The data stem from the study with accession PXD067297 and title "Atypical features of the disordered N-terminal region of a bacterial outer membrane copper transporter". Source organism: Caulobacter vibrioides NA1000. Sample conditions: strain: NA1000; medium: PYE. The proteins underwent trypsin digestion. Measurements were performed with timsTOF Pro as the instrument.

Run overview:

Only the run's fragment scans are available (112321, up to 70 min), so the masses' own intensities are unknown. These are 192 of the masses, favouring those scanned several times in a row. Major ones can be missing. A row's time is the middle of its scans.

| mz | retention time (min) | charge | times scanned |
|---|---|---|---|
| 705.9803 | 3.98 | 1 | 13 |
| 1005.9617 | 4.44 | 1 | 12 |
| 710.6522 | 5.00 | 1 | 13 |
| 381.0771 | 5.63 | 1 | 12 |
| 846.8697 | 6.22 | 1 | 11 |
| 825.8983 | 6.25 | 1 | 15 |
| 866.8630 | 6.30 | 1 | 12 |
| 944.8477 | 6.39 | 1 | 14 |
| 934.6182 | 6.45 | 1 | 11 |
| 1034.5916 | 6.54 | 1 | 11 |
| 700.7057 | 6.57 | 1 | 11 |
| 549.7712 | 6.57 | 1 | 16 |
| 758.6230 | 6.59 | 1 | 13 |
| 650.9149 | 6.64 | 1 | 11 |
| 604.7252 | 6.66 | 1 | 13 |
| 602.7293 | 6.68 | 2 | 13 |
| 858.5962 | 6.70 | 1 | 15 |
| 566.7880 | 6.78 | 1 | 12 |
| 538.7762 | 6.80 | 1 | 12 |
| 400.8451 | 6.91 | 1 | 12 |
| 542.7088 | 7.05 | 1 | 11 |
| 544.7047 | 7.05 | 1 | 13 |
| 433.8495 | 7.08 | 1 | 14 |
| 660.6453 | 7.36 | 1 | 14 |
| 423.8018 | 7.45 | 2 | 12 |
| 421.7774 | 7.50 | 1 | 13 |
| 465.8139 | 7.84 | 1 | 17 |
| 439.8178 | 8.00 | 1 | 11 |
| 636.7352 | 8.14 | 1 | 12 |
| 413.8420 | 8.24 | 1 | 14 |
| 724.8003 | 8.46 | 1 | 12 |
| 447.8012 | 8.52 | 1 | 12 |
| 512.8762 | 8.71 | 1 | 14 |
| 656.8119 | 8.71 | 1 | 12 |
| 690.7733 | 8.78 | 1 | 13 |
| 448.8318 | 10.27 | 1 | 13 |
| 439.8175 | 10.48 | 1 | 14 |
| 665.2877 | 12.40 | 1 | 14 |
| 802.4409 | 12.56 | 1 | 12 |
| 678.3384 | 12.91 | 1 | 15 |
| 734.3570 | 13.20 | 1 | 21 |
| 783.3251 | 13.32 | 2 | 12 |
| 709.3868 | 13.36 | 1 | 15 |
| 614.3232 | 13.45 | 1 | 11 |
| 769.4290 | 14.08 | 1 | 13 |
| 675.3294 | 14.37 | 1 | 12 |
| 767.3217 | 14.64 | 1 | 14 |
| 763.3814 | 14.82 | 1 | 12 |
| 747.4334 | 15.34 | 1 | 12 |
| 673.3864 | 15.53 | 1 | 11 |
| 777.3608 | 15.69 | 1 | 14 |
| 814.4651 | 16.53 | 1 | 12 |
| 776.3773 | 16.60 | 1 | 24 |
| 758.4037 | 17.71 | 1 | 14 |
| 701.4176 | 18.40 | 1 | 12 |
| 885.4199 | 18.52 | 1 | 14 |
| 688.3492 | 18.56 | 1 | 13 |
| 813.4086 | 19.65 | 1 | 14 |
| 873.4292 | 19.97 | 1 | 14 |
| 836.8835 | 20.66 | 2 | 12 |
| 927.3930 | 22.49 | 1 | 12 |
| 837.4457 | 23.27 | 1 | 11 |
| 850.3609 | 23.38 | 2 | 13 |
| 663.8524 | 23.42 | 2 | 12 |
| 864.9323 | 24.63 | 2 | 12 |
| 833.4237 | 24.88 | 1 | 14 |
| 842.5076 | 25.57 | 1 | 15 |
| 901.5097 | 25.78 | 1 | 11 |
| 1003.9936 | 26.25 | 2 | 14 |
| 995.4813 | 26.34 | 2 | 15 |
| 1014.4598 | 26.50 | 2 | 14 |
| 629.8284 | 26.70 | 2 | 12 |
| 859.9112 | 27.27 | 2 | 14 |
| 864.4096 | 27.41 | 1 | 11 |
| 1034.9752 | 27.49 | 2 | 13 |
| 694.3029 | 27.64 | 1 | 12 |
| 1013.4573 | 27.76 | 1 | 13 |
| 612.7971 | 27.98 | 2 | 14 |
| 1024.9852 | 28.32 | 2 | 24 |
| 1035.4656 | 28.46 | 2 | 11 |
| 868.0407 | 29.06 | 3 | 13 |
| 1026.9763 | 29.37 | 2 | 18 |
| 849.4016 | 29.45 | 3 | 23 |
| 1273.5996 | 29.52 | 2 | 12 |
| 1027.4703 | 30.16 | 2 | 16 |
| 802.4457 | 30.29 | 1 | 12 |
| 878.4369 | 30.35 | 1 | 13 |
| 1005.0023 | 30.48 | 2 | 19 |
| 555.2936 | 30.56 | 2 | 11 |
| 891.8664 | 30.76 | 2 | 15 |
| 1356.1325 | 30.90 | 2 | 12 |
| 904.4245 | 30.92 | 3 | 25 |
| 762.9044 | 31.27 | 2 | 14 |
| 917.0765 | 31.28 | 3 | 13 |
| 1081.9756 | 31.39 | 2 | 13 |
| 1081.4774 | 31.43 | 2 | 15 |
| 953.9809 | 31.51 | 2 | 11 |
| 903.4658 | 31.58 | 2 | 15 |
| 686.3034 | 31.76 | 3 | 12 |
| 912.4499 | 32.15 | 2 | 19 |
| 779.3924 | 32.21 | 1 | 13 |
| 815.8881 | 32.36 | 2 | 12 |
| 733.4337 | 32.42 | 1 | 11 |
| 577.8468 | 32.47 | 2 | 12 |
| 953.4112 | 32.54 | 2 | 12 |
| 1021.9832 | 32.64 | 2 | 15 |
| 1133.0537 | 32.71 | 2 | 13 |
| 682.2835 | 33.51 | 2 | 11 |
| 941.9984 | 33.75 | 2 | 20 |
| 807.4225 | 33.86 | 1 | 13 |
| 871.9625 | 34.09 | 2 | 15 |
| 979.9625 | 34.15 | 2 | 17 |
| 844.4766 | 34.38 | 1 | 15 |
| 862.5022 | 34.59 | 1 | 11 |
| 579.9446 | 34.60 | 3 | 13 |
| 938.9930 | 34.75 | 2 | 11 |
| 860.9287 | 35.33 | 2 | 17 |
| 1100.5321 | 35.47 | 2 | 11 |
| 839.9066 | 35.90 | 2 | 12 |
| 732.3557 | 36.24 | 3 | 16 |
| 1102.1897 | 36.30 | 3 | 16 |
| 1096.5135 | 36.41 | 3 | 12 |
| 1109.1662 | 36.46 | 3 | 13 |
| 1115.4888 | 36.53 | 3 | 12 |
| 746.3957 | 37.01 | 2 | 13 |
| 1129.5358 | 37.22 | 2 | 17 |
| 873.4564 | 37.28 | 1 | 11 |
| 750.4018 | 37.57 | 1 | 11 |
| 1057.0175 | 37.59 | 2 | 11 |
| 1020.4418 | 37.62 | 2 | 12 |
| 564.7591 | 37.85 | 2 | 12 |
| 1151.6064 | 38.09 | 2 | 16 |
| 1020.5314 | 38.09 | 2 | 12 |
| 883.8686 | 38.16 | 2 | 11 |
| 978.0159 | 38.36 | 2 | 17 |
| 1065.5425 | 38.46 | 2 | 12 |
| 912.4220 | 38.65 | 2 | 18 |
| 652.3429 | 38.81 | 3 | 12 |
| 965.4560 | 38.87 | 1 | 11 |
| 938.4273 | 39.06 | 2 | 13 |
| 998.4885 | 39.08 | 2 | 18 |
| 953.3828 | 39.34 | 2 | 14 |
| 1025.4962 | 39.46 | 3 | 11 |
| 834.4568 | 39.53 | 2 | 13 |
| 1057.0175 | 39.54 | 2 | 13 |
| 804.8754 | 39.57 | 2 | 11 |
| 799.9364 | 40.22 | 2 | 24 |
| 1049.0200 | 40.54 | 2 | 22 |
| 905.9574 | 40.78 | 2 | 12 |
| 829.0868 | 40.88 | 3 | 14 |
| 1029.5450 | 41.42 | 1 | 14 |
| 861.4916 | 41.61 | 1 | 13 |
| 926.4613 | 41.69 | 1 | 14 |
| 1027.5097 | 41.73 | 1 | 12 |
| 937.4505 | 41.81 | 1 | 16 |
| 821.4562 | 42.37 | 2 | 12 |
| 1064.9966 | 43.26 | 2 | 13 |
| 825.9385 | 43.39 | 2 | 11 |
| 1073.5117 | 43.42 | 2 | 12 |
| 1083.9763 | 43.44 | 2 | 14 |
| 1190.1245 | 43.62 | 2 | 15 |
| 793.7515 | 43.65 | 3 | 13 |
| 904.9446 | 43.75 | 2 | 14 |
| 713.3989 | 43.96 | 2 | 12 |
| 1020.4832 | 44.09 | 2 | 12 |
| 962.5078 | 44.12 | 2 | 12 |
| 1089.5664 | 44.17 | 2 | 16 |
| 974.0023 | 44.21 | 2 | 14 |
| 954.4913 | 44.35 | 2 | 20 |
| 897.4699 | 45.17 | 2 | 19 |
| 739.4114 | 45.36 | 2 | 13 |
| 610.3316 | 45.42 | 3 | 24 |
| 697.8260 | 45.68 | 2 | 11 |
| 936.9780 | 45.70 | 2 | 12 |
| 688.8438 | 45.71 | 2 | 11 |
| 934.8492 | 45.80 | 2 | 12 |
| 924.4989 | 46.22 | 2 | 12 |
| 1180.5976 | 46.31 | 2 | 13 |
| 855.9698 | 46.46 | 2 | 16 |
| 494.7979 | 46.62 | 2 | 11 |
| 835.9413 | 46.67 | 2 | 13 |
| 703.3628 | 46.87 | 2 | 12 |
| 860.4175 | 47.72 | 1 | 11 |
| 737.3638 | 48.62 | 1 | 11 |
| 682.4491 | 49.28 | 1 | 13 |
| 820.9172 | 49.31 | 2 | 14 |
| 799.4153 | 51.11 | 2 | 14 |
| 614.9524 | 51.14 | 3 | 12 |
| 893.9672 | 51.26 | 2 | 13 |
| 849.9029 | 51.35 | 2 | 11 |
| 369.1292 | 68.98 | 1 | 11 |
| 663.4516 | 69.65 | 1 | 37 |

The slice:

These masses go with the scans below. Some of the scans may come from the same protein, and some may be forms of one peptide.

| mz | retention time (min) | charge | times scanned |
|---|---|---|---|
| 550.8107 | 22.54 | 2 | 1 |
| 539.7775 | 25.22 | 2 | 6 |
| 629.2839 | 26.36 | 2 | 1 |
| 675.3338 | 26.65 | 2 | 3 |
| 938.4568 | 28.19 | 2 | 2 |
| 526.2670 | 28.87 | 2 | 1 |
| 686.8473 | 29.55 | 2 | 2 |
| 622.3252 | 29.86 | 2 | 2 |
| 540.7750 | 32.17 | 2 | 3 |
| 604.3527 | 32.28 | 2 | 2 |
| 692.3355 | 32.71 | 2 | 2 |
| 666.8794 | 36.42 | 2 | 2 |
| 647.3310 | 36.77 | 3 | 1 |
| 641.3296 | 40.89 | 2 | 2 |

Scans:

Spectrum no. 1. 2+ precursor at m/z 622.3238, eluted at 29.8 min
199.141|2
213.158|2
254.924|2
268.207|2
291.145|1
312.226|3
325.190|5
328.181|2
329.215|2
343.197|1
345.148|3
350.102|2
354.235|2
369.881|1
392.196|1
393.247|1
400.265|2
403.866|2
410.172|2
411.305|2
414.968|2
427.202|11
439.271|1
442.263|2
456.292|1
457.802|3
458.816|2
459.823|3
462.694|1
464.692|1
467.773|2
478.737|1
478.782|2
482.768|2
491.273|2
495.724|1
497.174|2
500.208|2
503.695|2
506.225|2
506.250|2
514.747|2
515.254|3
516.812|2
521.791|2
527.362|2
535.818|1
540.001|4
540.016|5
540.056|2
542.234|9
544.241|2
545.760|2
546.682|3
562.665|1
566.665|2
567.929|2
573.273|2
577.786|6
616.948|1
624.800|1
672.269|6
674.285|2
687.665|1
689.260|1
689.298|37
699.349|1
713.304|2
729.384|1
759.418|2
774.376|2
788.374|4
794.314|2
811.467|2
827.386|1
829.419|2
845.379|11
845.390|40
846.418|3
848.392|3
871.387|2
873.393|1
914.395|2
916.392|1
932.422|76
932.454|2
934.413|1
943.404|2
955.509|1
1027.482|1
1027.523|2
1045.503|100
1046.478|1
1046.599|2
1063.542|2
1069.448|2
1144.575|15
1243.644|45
Assignments: b2 (199.141) | internal VL (213.158) | b3 (312.226) | y5^2+ (345.148) | y3-NH3 (410.172) | y3 (427.202) | y9-NH3^2+ (514.747) | y9-NH3^2+ iso1 (515.254) | y4 (542.234) | y5-NH3 (672.269) | y5 (689.298) | y6 (788.374) | y7-H2O (827.386) | y7 (845.390) | y8-H2O (914.395) | y8 (932.422) | y9-H2O (1027.482) | y9 (1045.503) | y10 (1144.575) | p (1243.644)
Possible sequences:
1. VVLSGVFDHDR (prob. 0.99)

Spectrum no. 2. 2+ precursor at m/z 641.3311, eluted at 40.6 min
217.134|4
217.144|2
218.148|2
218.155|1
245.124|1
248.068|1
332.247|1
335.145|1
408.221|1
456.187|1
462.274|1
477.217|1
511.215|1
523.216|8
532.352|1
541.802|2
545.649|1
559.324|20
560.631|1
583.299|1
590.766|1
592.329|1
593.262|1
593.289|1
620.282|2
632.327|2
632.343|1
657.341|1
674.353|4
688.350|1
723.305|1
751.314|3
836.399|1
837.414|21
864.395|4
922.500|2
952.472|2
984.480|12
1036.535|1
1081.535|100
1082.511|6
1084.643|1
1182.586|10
Assignments: y2 (218.148) | y4 (462.274) | internal PFYD (523.216) | y5 (559.324) | p-H2O^2+ (632.327) | y6 (674.353) | internal PFYDPM (751.314) | y7 (837.414) | y8 (984.480) | y9 (1081.535) | y10 (1182.586)
Possible sequences:
1. VTPFYDPMIAK (prob. 0.99)

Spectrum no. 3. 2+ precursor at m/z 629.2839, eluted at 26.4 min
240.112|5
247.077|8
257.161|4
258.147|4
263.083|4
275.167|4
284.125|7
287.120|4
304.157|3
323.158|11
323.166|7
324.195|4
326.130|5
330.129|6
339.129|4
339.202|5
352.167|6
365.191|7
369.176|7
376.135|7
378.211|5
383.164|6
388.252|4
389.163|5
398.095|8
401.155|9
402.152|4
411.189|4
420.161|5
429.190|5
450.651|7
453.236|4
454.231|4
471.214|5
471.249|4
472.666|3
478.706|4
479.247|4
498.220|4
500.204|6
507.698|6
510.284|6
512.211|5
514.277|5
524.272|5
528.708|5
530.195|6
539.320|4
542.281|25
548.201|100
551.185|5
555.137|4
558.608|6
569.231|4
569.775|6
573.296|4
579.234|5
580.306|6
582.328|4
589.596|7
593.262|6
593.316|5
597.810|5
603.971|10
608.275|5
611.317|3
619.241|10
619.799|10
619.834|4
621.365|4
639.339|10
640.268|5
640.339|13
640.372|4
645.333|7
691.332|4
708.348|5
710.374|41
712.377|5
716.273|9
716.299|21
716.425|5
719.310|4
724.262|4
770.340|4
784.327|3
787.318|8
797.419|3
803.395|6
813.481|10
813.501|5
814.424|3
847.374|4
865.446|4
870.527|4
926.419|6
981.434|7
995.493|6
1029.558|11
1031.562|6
Assignments: y2 (263.083) | b3-H2O (324.195) | internal EEA (330.129) | internal EAPA (369.176) | b4-H2O (453.236) | b4 (471.249) | b5-H2O (524.272) | y5-H2O (530.195) | b5 (542.281) | y5 (548.201) | y6 (619.241) | b6 (639.339) | b7 (710.374) | y7 (716.299) | y8 (787.318) | b10 (995.493)
Possible sequences:
1. VIEEAPAPGMDE (prob. 0.70)

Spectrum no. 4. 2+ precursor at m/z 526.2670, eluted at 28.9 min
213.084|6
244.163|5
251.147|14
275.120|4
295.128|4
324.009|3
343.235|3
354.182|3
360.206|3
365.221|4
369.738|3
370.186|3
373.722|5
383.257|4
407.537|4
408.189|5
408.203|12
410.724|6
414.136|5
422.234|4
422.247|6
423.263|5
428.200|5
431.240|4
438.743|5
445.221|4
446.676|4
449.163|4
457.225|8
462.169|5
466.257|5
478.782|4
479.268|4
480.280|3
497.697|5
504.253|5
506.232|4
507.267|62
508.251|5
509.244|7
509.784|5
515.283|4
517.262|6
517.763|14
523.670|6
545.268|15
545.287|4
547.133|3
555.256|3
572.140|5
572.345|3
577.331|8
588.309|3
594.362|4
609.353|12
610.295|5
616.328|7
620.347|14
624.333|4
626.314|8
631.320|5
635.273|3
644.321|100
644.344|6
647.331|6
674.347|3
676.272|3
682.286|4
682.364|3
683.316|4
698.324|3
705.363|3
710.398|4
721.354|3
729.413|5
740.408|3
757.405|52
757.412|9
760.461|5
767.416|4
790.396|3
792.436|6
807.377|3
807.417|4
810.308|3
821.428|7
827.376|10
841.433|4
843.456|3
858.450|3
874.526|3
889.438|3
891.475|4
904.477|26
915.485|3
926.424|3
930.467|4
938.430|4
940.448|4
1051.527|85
Assignments: y2 (295.128) | b4 (408.203) | b5 (507.267) | p-H2O^2+ (517.262) | p-NH3^2+ (517.763) | y4 (545.268) | a6 (616.328) | b6-H2O (626.314) | b6 (644.321) | y5 (644.344) | a7 (729.413) | b7 (757.412) | b8 (904.477) | p (1051.527)
Possible sequences:
1. HGNVVHLFE (prob. 0.90)

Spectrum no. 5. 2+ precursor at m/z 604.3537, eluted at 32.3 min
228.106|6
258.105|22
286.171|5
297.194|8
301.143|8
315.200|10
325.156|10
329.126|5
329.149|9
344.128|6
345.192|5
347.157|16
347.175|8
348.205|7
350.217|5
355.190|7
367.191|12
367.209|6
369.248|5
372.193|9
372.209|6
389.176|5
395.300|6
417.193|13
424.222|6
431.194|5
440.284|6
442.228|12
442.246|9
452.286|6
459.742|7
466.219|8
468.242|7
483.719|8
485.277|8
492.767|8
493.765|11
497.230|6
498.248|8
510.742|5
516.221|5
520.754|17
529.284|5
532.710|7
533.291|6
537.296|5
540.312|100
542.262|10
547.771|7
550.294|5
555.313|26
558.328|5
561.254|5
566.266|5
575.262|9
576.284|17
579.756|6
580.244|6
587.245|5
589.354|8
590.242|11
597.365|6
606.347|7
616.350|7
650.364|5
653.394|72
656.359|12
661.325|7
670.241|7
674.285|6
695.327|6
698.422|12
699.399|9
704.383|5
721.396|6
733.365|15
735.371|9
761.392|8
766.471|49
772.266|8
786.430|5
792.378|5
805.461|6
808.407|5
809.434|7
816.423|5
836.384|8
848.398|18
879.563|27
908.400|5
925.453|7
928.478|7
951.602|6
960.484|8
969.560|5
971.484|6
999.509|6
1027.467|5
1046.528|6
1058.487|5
Assignments: b3 (258.105) | y3 (315.200) | b4 (329.149) | internal AAIL (369.248) | b5-H2O (424.222) | y9^2+ (440.284) | b5 (442.228) | b6-H2O (537.296) | y6 (540.312) | b6 (555.313) | y7 (653.394) | y8 (766.471) | y9 (879.563)
Possible sequences:
1. ADAAILIGPAPAK (prob. 0.99)

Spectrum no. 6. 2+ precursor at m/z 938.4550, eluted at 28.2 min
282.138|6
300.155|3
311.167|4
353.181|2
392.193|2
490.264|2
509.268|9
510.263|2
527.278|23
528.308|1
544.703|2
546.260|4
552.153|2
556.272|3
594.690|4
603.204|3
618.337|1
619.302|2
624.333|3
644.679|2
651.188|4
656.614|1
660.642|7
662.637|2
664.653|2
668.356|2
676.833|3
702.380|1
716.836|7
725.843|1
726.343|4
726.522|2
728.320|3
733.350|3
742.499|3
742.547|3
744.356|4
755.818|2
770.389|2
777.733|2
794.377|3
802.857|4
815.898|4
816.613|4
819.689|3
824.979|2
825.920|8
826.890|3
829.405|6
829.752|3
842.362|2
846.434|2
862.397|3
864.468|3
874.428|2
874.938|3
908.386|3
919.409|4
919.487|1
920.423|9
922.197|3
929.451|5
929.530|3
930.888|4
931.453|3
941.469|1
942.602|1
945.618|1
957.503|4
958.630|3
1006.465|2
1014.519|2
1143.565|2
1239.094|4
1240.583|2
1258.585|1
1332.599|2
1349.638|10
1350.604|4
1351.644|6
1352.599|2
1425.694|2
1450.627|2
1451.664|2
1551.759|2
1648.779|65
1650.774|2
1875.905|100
Assignments: internal PTT (300.155) | y4 (490.264) | b6-H2O (509.268) | b6 (527.278) | b7 (624.333) | y13-H2O^2+ (716.836) | y13^2+ (725.843) | y6 (733.350) | y15-H2O^2+ (815.898) | y7 (862.397) | y16^2+ (874.428) | y8 (919.409) | p-H2O^2+ (929.451) | b10 (957.503) | b11 (1014.519) | b12 (1143.565) | b13-H2O (1240.583) | b13 (1258.585) | y12-NH3 (1332.599) | y12 (1349.638) | y14 (1551.759) | y15 (1648.779) | p (1875.905)
Possible sequences:
1. AGVPTTPGYLGEDQSVER (prob. 0.99)

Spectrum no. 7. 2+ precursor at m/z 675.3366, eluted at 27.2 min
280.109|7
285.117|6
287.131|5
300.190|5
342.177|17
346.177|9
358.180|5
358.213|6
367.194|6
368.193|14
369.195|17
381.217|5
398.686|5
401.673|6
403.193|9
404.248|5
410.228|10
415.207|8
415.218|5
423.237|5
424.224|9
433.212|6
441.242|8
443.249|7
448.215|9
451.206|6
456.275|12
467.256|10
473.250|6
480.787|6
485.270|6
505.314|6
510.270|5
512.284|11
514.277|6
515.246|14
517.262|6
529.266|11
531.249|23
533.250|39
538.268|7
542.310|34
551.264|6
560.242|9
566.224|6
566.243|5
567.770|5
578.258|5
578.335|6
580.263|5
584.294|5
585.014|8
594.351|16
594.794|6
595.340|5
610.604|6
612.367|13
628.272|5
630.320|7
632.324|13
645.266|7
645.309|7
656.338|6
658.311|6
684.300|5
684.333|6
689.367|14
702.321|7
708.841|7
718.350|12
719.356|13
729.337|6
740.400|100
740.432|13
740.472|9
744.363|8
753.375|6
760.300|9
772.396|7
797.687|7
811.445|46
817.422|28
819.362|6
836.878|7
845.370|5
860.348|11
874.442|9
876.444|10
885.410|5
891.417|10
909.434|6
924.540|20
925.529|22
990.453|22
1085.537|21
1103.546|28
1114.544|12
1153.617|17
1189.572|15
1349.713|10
Assignments: b4 (342.177) | b5-H2O (423.237) | b5-NH3 (424.224) | b5 (441.242) | y6-H2O (515.246) | y6 (533.250) | b6-NH3 (538.268) | y7 (632.324) | b7 (718.350) | b8 (817.422) | b9 (874.442) | y9-H2O (891.417) | y9 (909.434) | b12-H2O (1085.537) | b12 (1103.546) | y12-H2O (1189.572)
Possible sequences:
1. AAQAVNYVGAGTVE (prob. 0.90)

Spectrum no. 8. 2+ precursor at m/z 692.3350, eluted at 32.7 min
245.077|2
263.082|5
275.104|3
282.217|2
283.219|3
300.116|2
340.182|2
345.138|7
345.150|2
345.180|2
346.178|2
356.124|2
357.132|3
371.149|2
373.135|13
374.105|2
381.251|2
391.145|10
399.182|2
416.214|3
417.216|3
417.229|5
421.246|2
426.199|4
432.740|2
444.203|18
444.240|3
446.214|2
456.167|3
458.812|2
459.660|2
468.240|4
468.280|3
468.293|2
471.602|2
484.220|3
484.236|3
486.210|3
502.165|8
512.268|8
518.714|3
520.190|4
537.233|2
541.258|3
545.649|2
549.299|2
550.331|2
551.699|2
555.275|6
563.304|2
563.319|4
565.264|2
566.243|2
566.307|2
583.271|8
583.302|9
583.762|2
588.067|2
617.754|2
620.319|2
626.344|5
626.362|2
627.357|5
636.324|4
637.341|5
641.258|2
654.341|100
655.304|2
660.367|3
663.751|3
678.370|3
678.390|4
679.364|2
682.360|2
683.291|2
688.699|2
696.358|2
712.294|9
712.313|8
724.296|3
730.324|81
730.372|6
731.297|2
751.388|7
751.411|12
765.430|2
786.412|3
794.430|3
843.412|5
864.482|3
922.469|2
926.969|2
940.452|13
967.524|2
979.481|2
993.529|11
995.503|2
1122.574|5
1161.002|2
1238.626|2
Assignments: y2-H2O (245.077) | y2 (263.082) | internal EPL (340.182) | internal ASGE (345.138) | y3-H2O (373.135) | y3 (391.145) | a5 (416.214) | b5-H2O (426.199) | b5 (444.203) | internal PLEQ (468.240) | y4 (520.190) | b6 (541.258) | internal PLEQD (583.271) | a7 (626.344) | b7-H2O (636.324) | b7 (654.341) | y6-H2O (712.313) | y6 (730.324) | b8 (751.388) | y7 (843.412) | b9 (864.482) | y8-H2O (922.469) | y8 (940.452) | b10 (993.529)
Possible sequences:
1. VASGEPLPLEQDE (prob. 0.99)

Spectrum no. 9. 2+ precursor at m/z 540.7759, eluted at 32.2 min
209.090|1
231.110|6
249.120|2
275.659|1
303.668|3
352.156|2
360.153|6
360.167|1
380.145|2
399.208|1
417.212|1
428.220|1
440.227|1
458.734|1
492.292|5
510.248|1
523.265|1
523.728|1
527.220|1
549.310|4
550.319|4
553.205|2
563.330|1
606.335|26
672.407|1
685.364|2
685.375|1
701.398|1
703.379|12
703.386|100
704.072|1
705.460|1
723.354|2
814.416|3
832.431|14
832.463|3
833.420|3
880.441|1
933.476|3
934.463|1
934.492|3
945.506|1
Assignments: b2-H2O (231.110) | b2 (249.120) | y6^2+ (303.668) | b3-H2O (360.153) | y9-NH3^2+ (458.734) | y4 (492.292) | y5 (549.310) | y6 (606.335) | y7 (703.386) | y8-H2O (814.416) | y8 (832.431) | y9 (933.476)
Possible sequences:
1. FTEPGGGFLR (prob. 0.99)

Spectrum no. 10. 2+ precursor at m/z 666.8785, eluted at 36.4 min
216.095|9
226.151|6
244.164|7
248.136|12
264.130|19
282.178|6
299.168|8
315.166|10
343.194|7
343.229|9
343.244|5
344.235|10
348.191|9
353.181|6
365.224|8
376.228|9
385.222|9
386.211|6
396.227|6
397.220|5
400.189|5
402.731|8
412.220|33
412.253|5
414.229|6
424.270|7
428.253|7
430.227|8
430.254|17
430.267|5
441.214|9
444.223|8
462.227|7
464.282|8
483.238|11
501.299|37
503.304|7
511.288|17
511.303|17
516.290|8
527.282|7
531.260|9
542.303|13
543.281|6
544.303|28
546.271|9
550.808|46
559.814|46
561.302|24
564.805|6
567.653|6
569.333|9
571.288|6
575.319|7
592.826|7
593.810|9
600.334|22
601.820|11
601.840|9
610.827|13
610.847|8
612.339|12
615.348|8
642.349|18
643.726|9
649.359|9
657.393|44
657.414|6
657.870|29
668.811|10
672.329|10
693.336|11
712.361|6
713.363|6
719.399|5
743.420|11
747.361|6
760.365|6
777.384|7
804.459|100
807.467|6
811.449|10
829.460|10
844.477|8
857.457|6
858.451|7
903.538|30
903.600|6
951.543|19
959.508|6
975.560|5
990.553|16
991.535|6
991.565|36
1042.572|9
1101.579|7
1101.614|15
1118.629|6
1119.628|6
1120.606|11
Assignments: y2 (244.164) | internal QSV (315.166) | b3 (343.194) | y3 (343.229) | y7^2+ (402.731) | b4-H2O (412.220) | y4-H2O (412.253) | internal LNSV (414.229) | b4 (430.227) | y4 (430.267) | b5-H2O (511.288) | y5-NH3 (527.282) | y5 (544.303) | y10-H2O^2+ (550.808) | y10^2+ (559.814) | y11-NH3^2+ (601.820) | y6 (657.393) | p-H2O^2+ (657.870) | y7 (804.459) | y8 (903.538) | y9 (990.553) | y10-NH3 (1101.579) | y10 (1118.629) | y10 iso1 (1119.628)
Possible sequences:
1. LTQSVFLNSVPK (prob. 0.99)

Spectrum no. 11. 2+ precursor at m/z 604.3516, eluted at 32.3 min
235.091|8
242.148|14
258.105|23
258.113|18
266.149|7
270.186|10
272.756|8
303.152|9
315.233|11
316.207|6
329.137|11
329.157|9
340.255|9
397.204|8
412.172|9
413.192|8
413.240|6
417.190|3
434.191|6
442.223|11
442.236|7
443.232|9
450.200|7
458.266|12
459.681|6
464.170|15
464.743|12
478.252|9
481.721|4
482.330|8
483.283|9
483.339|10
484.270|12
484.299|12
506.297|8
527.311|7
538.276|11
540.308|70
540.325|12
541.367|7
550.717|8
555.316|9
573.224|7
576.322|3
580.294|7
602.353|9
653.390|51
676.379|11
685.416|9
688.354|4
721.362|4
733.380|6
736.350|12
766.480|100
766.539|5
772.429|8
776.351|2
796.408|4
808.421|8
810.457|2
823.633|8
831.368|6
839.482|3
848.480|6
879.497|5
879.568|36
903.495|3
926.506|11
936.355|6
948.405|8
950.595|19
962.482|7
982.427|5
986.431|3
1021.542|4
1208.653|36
Same precursor as scan 5 and at about the same time. Recurring here: scan 5's b3, b5, b6, y6, y7, y8 and y9.
Assignments: b3 (258.105) | internal PAP (266.149) | b4 (329.137) | internal ILI (340.255) | b5 (442.236) | y5 (483.283) | a6 (527.311) | y6 (540.308) | b6 (555.316) | y7 (653.390) | y8 (766.480) | y9 (879.568) | y10 (950.595)
Possible sequences:
1. ADAAILIGPAPAK (prob. 0.99)

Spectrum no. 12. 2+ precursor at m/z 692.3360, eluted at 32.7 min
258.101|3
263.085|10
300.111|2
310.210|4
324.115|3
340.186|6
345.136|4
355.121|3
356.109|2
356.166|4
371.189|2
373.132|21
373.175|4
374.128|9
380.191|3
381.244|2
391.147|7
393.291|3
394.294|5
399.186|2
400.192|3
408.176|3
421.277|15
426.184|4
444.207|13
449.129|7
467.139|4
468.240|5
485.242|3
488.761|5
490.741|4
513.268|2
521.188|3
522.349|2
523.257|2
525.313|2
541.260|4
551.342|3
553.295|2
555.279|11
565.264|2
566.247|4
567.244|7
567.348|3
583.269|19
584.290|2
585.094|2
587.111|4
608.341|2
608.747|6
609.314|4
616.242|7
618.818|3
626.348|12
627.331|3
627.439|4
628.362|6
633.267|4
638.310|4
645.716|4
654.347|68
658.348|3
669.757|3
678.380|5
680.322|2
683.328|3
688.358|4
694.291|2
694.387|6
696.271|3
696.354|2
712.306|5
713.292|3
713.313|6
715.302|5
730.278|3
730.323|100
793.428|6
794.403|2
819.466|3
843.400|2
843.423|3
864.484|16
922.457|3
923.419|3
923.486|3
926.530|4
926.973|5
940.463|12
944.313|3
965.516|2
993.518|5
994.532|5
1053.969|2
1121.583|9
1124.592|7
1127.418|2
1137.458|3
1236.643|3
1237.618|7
The same precursor as scan 8 and at about the same time. The peaks in common include scan 8's b7, b9, b10, y2, y3, y6, y7 and y8.
Assignments: y2 (263.085) | internal EPL (340.186) | internal LEQ (371.189) | y3-H2O (373.132) | y3 (391.147) | internal PLPL (421.277) | b5 (444.207) | a6 (513.268) | b6-H2O (523.257) | b6 (541.260) | internal PLEQD (583.269) | y5-NH3 (616.242) | a7 (626.348) | y5 (633.267) | b7 (654.347) | internal PLPLEQ (678.380) | p-H2O^2+ (683.328) | y6-H2O (712.306) | y6-NH3 (713.292) | y6 (730.323) | y7 (843.400) | b9 (864.484) | y8-H2O (922.457) | y8-NH3 (923.419) | y8 (940.463) | b10 (993.518) | b11 (1121.583)
Possible sequences:
1. VASGEPLPLEQDE (prob. 0.99)

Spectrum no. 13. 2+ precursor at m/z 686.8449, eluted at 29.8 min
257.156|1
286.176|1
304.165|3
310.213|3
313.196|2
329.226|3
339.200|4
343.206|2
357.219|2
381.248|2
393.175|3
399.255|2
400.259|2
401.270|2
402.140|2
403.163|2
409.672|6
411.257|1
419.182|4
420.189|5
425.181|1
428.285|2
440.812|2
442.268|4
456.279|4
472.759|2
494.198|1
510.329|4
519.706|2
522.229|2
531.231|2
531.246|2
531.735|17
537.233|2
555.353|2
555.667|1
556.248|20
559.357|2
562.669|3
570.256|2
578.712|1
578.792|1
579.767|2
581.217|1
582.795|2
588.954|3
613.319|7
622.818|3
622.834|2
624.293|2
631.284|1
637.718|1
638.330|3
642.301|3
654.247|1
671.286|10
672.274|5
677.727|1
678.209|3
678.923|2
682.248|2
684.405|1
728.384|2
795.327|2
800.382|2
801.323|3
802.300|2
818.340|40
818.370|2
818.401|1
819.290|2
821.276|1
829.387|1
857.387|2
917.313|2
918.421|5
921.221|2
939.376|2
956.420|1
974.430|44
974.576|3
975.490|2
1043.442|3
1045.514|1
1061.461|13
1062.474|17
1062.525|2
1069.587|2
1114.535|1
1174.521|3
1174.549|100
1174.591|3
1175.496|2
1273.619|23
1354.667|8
Relative to scan 1, the neutral mass is about 129.04 Da heavier. Shifted by that mass, divided by the ion's charge: that scan's y3 to 556.248 (y4 here), y4 to 671.286 (y5 here), y5 to 818.340 (y6 here), y5^2+ to 409.672 (y6^2+ here), y7 to 974.430 (y8 here).
Assignments: y2 (304.165) | b4-H2O (381.248) | b4 (399.255) | y6^2+ (409.672) | y3 (419.182) | a5 (428.285) | b5 (456.279) | y9-H2O^2+ (522.229) | y9^2+ (531.231) | b6 (555.353) | y4 (556.248) | b11^2+ (613.319) | y5-NH3 (654.247) | y5 (671.286) | b7-H2O (684.405) | y6-NH3 (801.323) | y6 (818.340) | y8-H2O (956.420) | y8 (974.430) | y9-H2O (1043.442) | y9 (1061.461) | y9 iso1 (1062.474) | y10 (1174.549) | y11 (1273.619)
Possible sequences:
1. VVLSGVFDHDRE (prob. 0.99)

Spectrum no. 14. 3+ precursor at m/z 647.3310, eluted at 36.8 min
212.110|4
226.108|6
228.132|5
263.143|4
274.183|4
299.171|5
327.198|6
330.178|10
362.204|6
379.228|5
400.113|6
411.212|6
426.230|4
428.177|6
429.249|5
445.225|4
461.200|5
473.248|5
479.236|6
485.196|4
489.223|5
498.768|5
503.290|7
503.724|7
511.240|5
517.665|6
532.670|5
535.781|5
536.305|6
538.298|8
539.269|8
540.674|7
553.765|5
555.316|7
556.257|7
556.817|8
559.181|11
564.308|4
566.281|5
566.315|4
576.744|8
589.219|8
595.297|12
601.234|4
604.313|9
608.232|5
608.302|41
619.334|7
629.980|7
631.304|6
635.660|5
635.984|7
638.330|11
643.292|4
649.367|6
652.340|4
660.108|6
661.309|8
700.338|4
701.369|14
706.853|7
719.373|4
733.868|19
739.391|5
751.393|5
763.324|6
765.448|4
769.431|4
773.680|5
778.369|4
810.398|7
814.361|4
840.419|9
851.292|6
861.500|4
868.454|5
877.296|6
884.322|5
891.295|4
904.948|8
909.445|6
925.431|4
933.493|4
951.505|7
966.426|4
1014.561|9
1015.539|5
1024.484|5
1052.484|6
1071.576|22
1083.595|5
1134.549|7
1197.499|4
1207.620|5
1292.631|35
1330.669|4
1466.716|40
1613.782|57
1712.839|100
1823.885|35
Assignments: -
Possible sequences: unassigned

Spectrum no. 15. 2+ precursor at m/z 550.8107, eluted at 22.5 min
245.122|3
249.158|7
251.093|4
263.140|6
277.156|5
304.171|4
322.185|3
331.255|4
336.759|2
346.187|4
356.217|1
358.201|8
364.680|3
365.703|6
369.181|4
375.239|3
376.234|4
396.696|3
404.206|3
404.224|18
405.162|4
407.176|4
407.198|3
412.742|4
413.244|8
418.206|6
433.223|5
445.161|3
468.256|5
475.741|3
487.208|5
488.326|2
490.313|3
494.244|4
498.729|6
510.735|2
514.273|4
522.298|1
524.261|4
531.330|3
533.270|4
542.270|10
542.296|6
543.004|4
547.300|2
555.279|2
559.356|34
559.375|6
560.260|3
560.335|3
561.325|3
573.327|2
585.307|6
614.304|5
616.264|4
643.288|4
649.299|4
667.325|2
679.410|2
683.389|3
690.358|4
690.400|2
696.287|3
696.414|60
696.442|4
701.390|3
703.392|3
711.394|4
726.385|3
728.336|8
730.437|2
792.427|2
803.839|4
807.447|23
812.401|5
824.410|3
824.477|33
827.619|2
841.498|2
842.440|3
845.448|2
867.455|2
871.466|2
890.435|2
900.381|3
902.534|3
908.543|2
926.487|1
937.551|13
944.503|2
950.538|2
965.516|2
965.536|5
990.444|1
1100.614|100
Assignments: y2-NH3 (245.122) | a2 (249.158) | b2 (277.156) | y3 (375.239) | y7-NH3^2+ (404.224) | y7^2+ (412.742) | y4 (488.326) | b4-H2O (524.261) | b4 (542.270) | p-NH3^2+ (542.296) | y5 (559.356) | y6 (696.414) | b6 (726.385) | y7-NH3 (807.447) | y7 (824.477) | y8 (937.551)
Possible sequences:
1. YIQHALLSR (prob. 0.99)

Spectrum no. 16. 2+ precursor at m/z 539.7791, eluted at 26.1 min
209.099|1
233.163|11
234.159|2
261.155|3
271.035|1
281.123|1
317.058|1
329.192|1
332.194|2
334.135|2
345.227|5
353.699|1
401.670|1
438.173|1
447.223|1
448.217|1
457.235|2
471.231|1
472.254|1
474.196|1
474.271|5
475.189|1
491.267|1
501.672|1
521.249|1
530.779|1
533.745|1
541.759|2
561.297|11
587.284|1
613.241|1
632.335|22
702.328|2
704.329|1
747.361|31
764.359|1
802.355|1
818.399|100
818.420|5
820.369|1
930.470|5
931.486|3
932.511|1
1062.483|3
Assignments: a2 (233.163) | b2 (261.155) | b3 (332.194) | y3 (345.227) | b4 (447.223) | y4-NH3 (457.235) | y4 (474.271) | p-H2O^2+ (530.779) | y5 (561.297) | b6-H2O (587.284) | y6 (632.335) | y7 (747.361) | y8 (818.399) | y9 (931.486)
Possible sequences:
1. FIADASEGLR (prob. 0.99)

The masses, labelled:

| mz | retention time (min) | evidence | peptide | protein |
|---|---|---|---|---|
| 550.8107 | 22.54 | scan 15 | YIQHALLSR | Sulfotransferase family protein (A0A0H3C5R1) |
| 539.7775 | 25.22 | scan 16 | FIADASEGLR | Methylcrotonyl-CoA carboxylase biotin-containing subunit (A0A0H3C9X8) |
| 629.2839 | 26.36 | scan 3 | VIEEAPAPGMDE (uncertain) | Methylcrotonyl-CoA carboxylase biotin-containing subunit (A0A0H3C9X8), if the peptide is right |
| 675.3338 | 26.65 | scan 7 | AAQAVNYVGAGTVE | Methylcrotonyl-CoA carboxylase biotin-containing subunit (A0A0H3C9X8) |
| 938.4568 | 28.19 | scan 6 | AGVPTTPGYLGEDQSVER | Methylcrotonyl-CoA carboxylase biotin-containing subunit (A0A0H3C9X8) |
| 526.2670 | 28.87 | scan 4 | HGNVVHLFE | Methylcrotonyl-CoA carboxylase biotin-containing subunit (A0A0H3C9X8) |
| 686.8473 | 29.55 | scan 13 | VVLSGVFDHDRE | SURF1-like protein (A0A0H3CAG2) |
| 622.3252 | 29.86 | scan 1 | VVLSGVFDHDR | SURF1-like protein (A0A0H3CAG2) |
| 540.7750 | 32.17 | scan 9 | FTEPGGGFLR | SURF1-like protein (A0A0H3CAG2) |
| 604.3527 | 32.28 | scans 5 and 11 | ADAAILIGPAPAK | Methylcrotonyl-CoA carboxylase biotin-containing subunit (A0A0H3C9X8) |
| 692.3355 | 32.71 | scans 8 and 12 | VASGEPLPLEQDE | Methylcrotonyl-CoA carboxylase biotin-containing subunit (A0A0H3C9X8) |
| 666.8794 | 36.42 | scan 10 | LTQSVFLNSVPK | Sulfotransferase family protein (A0A0H3C5R1) |
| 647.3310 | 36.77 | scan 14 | unassigned | - |
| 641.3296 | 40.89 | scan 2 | VTPFYDPMIAK | Methylcrotonyl-CoA carboxylase biotin-containing subunit (A0A0H3C9X8) |

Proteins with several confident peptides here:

- Scans 1, 9 and 13: 3 peptides of SURF1-like protein (CCNA_01847, A0A0H3CAG2). These scans cover residues 74-85 and 146-155 of its 245 residues.
- Scans 2, 4, 5, 6, 7, 8, 11, 12 and 16: 7 peptides of Methylcrotonyl-CoA carboxylase biotin-containing subunit (CCNA_02250, A0A0H3C9X8). These scans cover residues 45-57, 126-143, 218-226, 262-285, 320-332 and 382-392 of its 654 residues. Scan 3 may belong here too.
- Scans 10 and 15: 2 peptides of Sulfotransferase family protein (CCNA_01156, A0A0H3C5R1). These scans cover residues 24-35 and 59-67 of its 261 residues.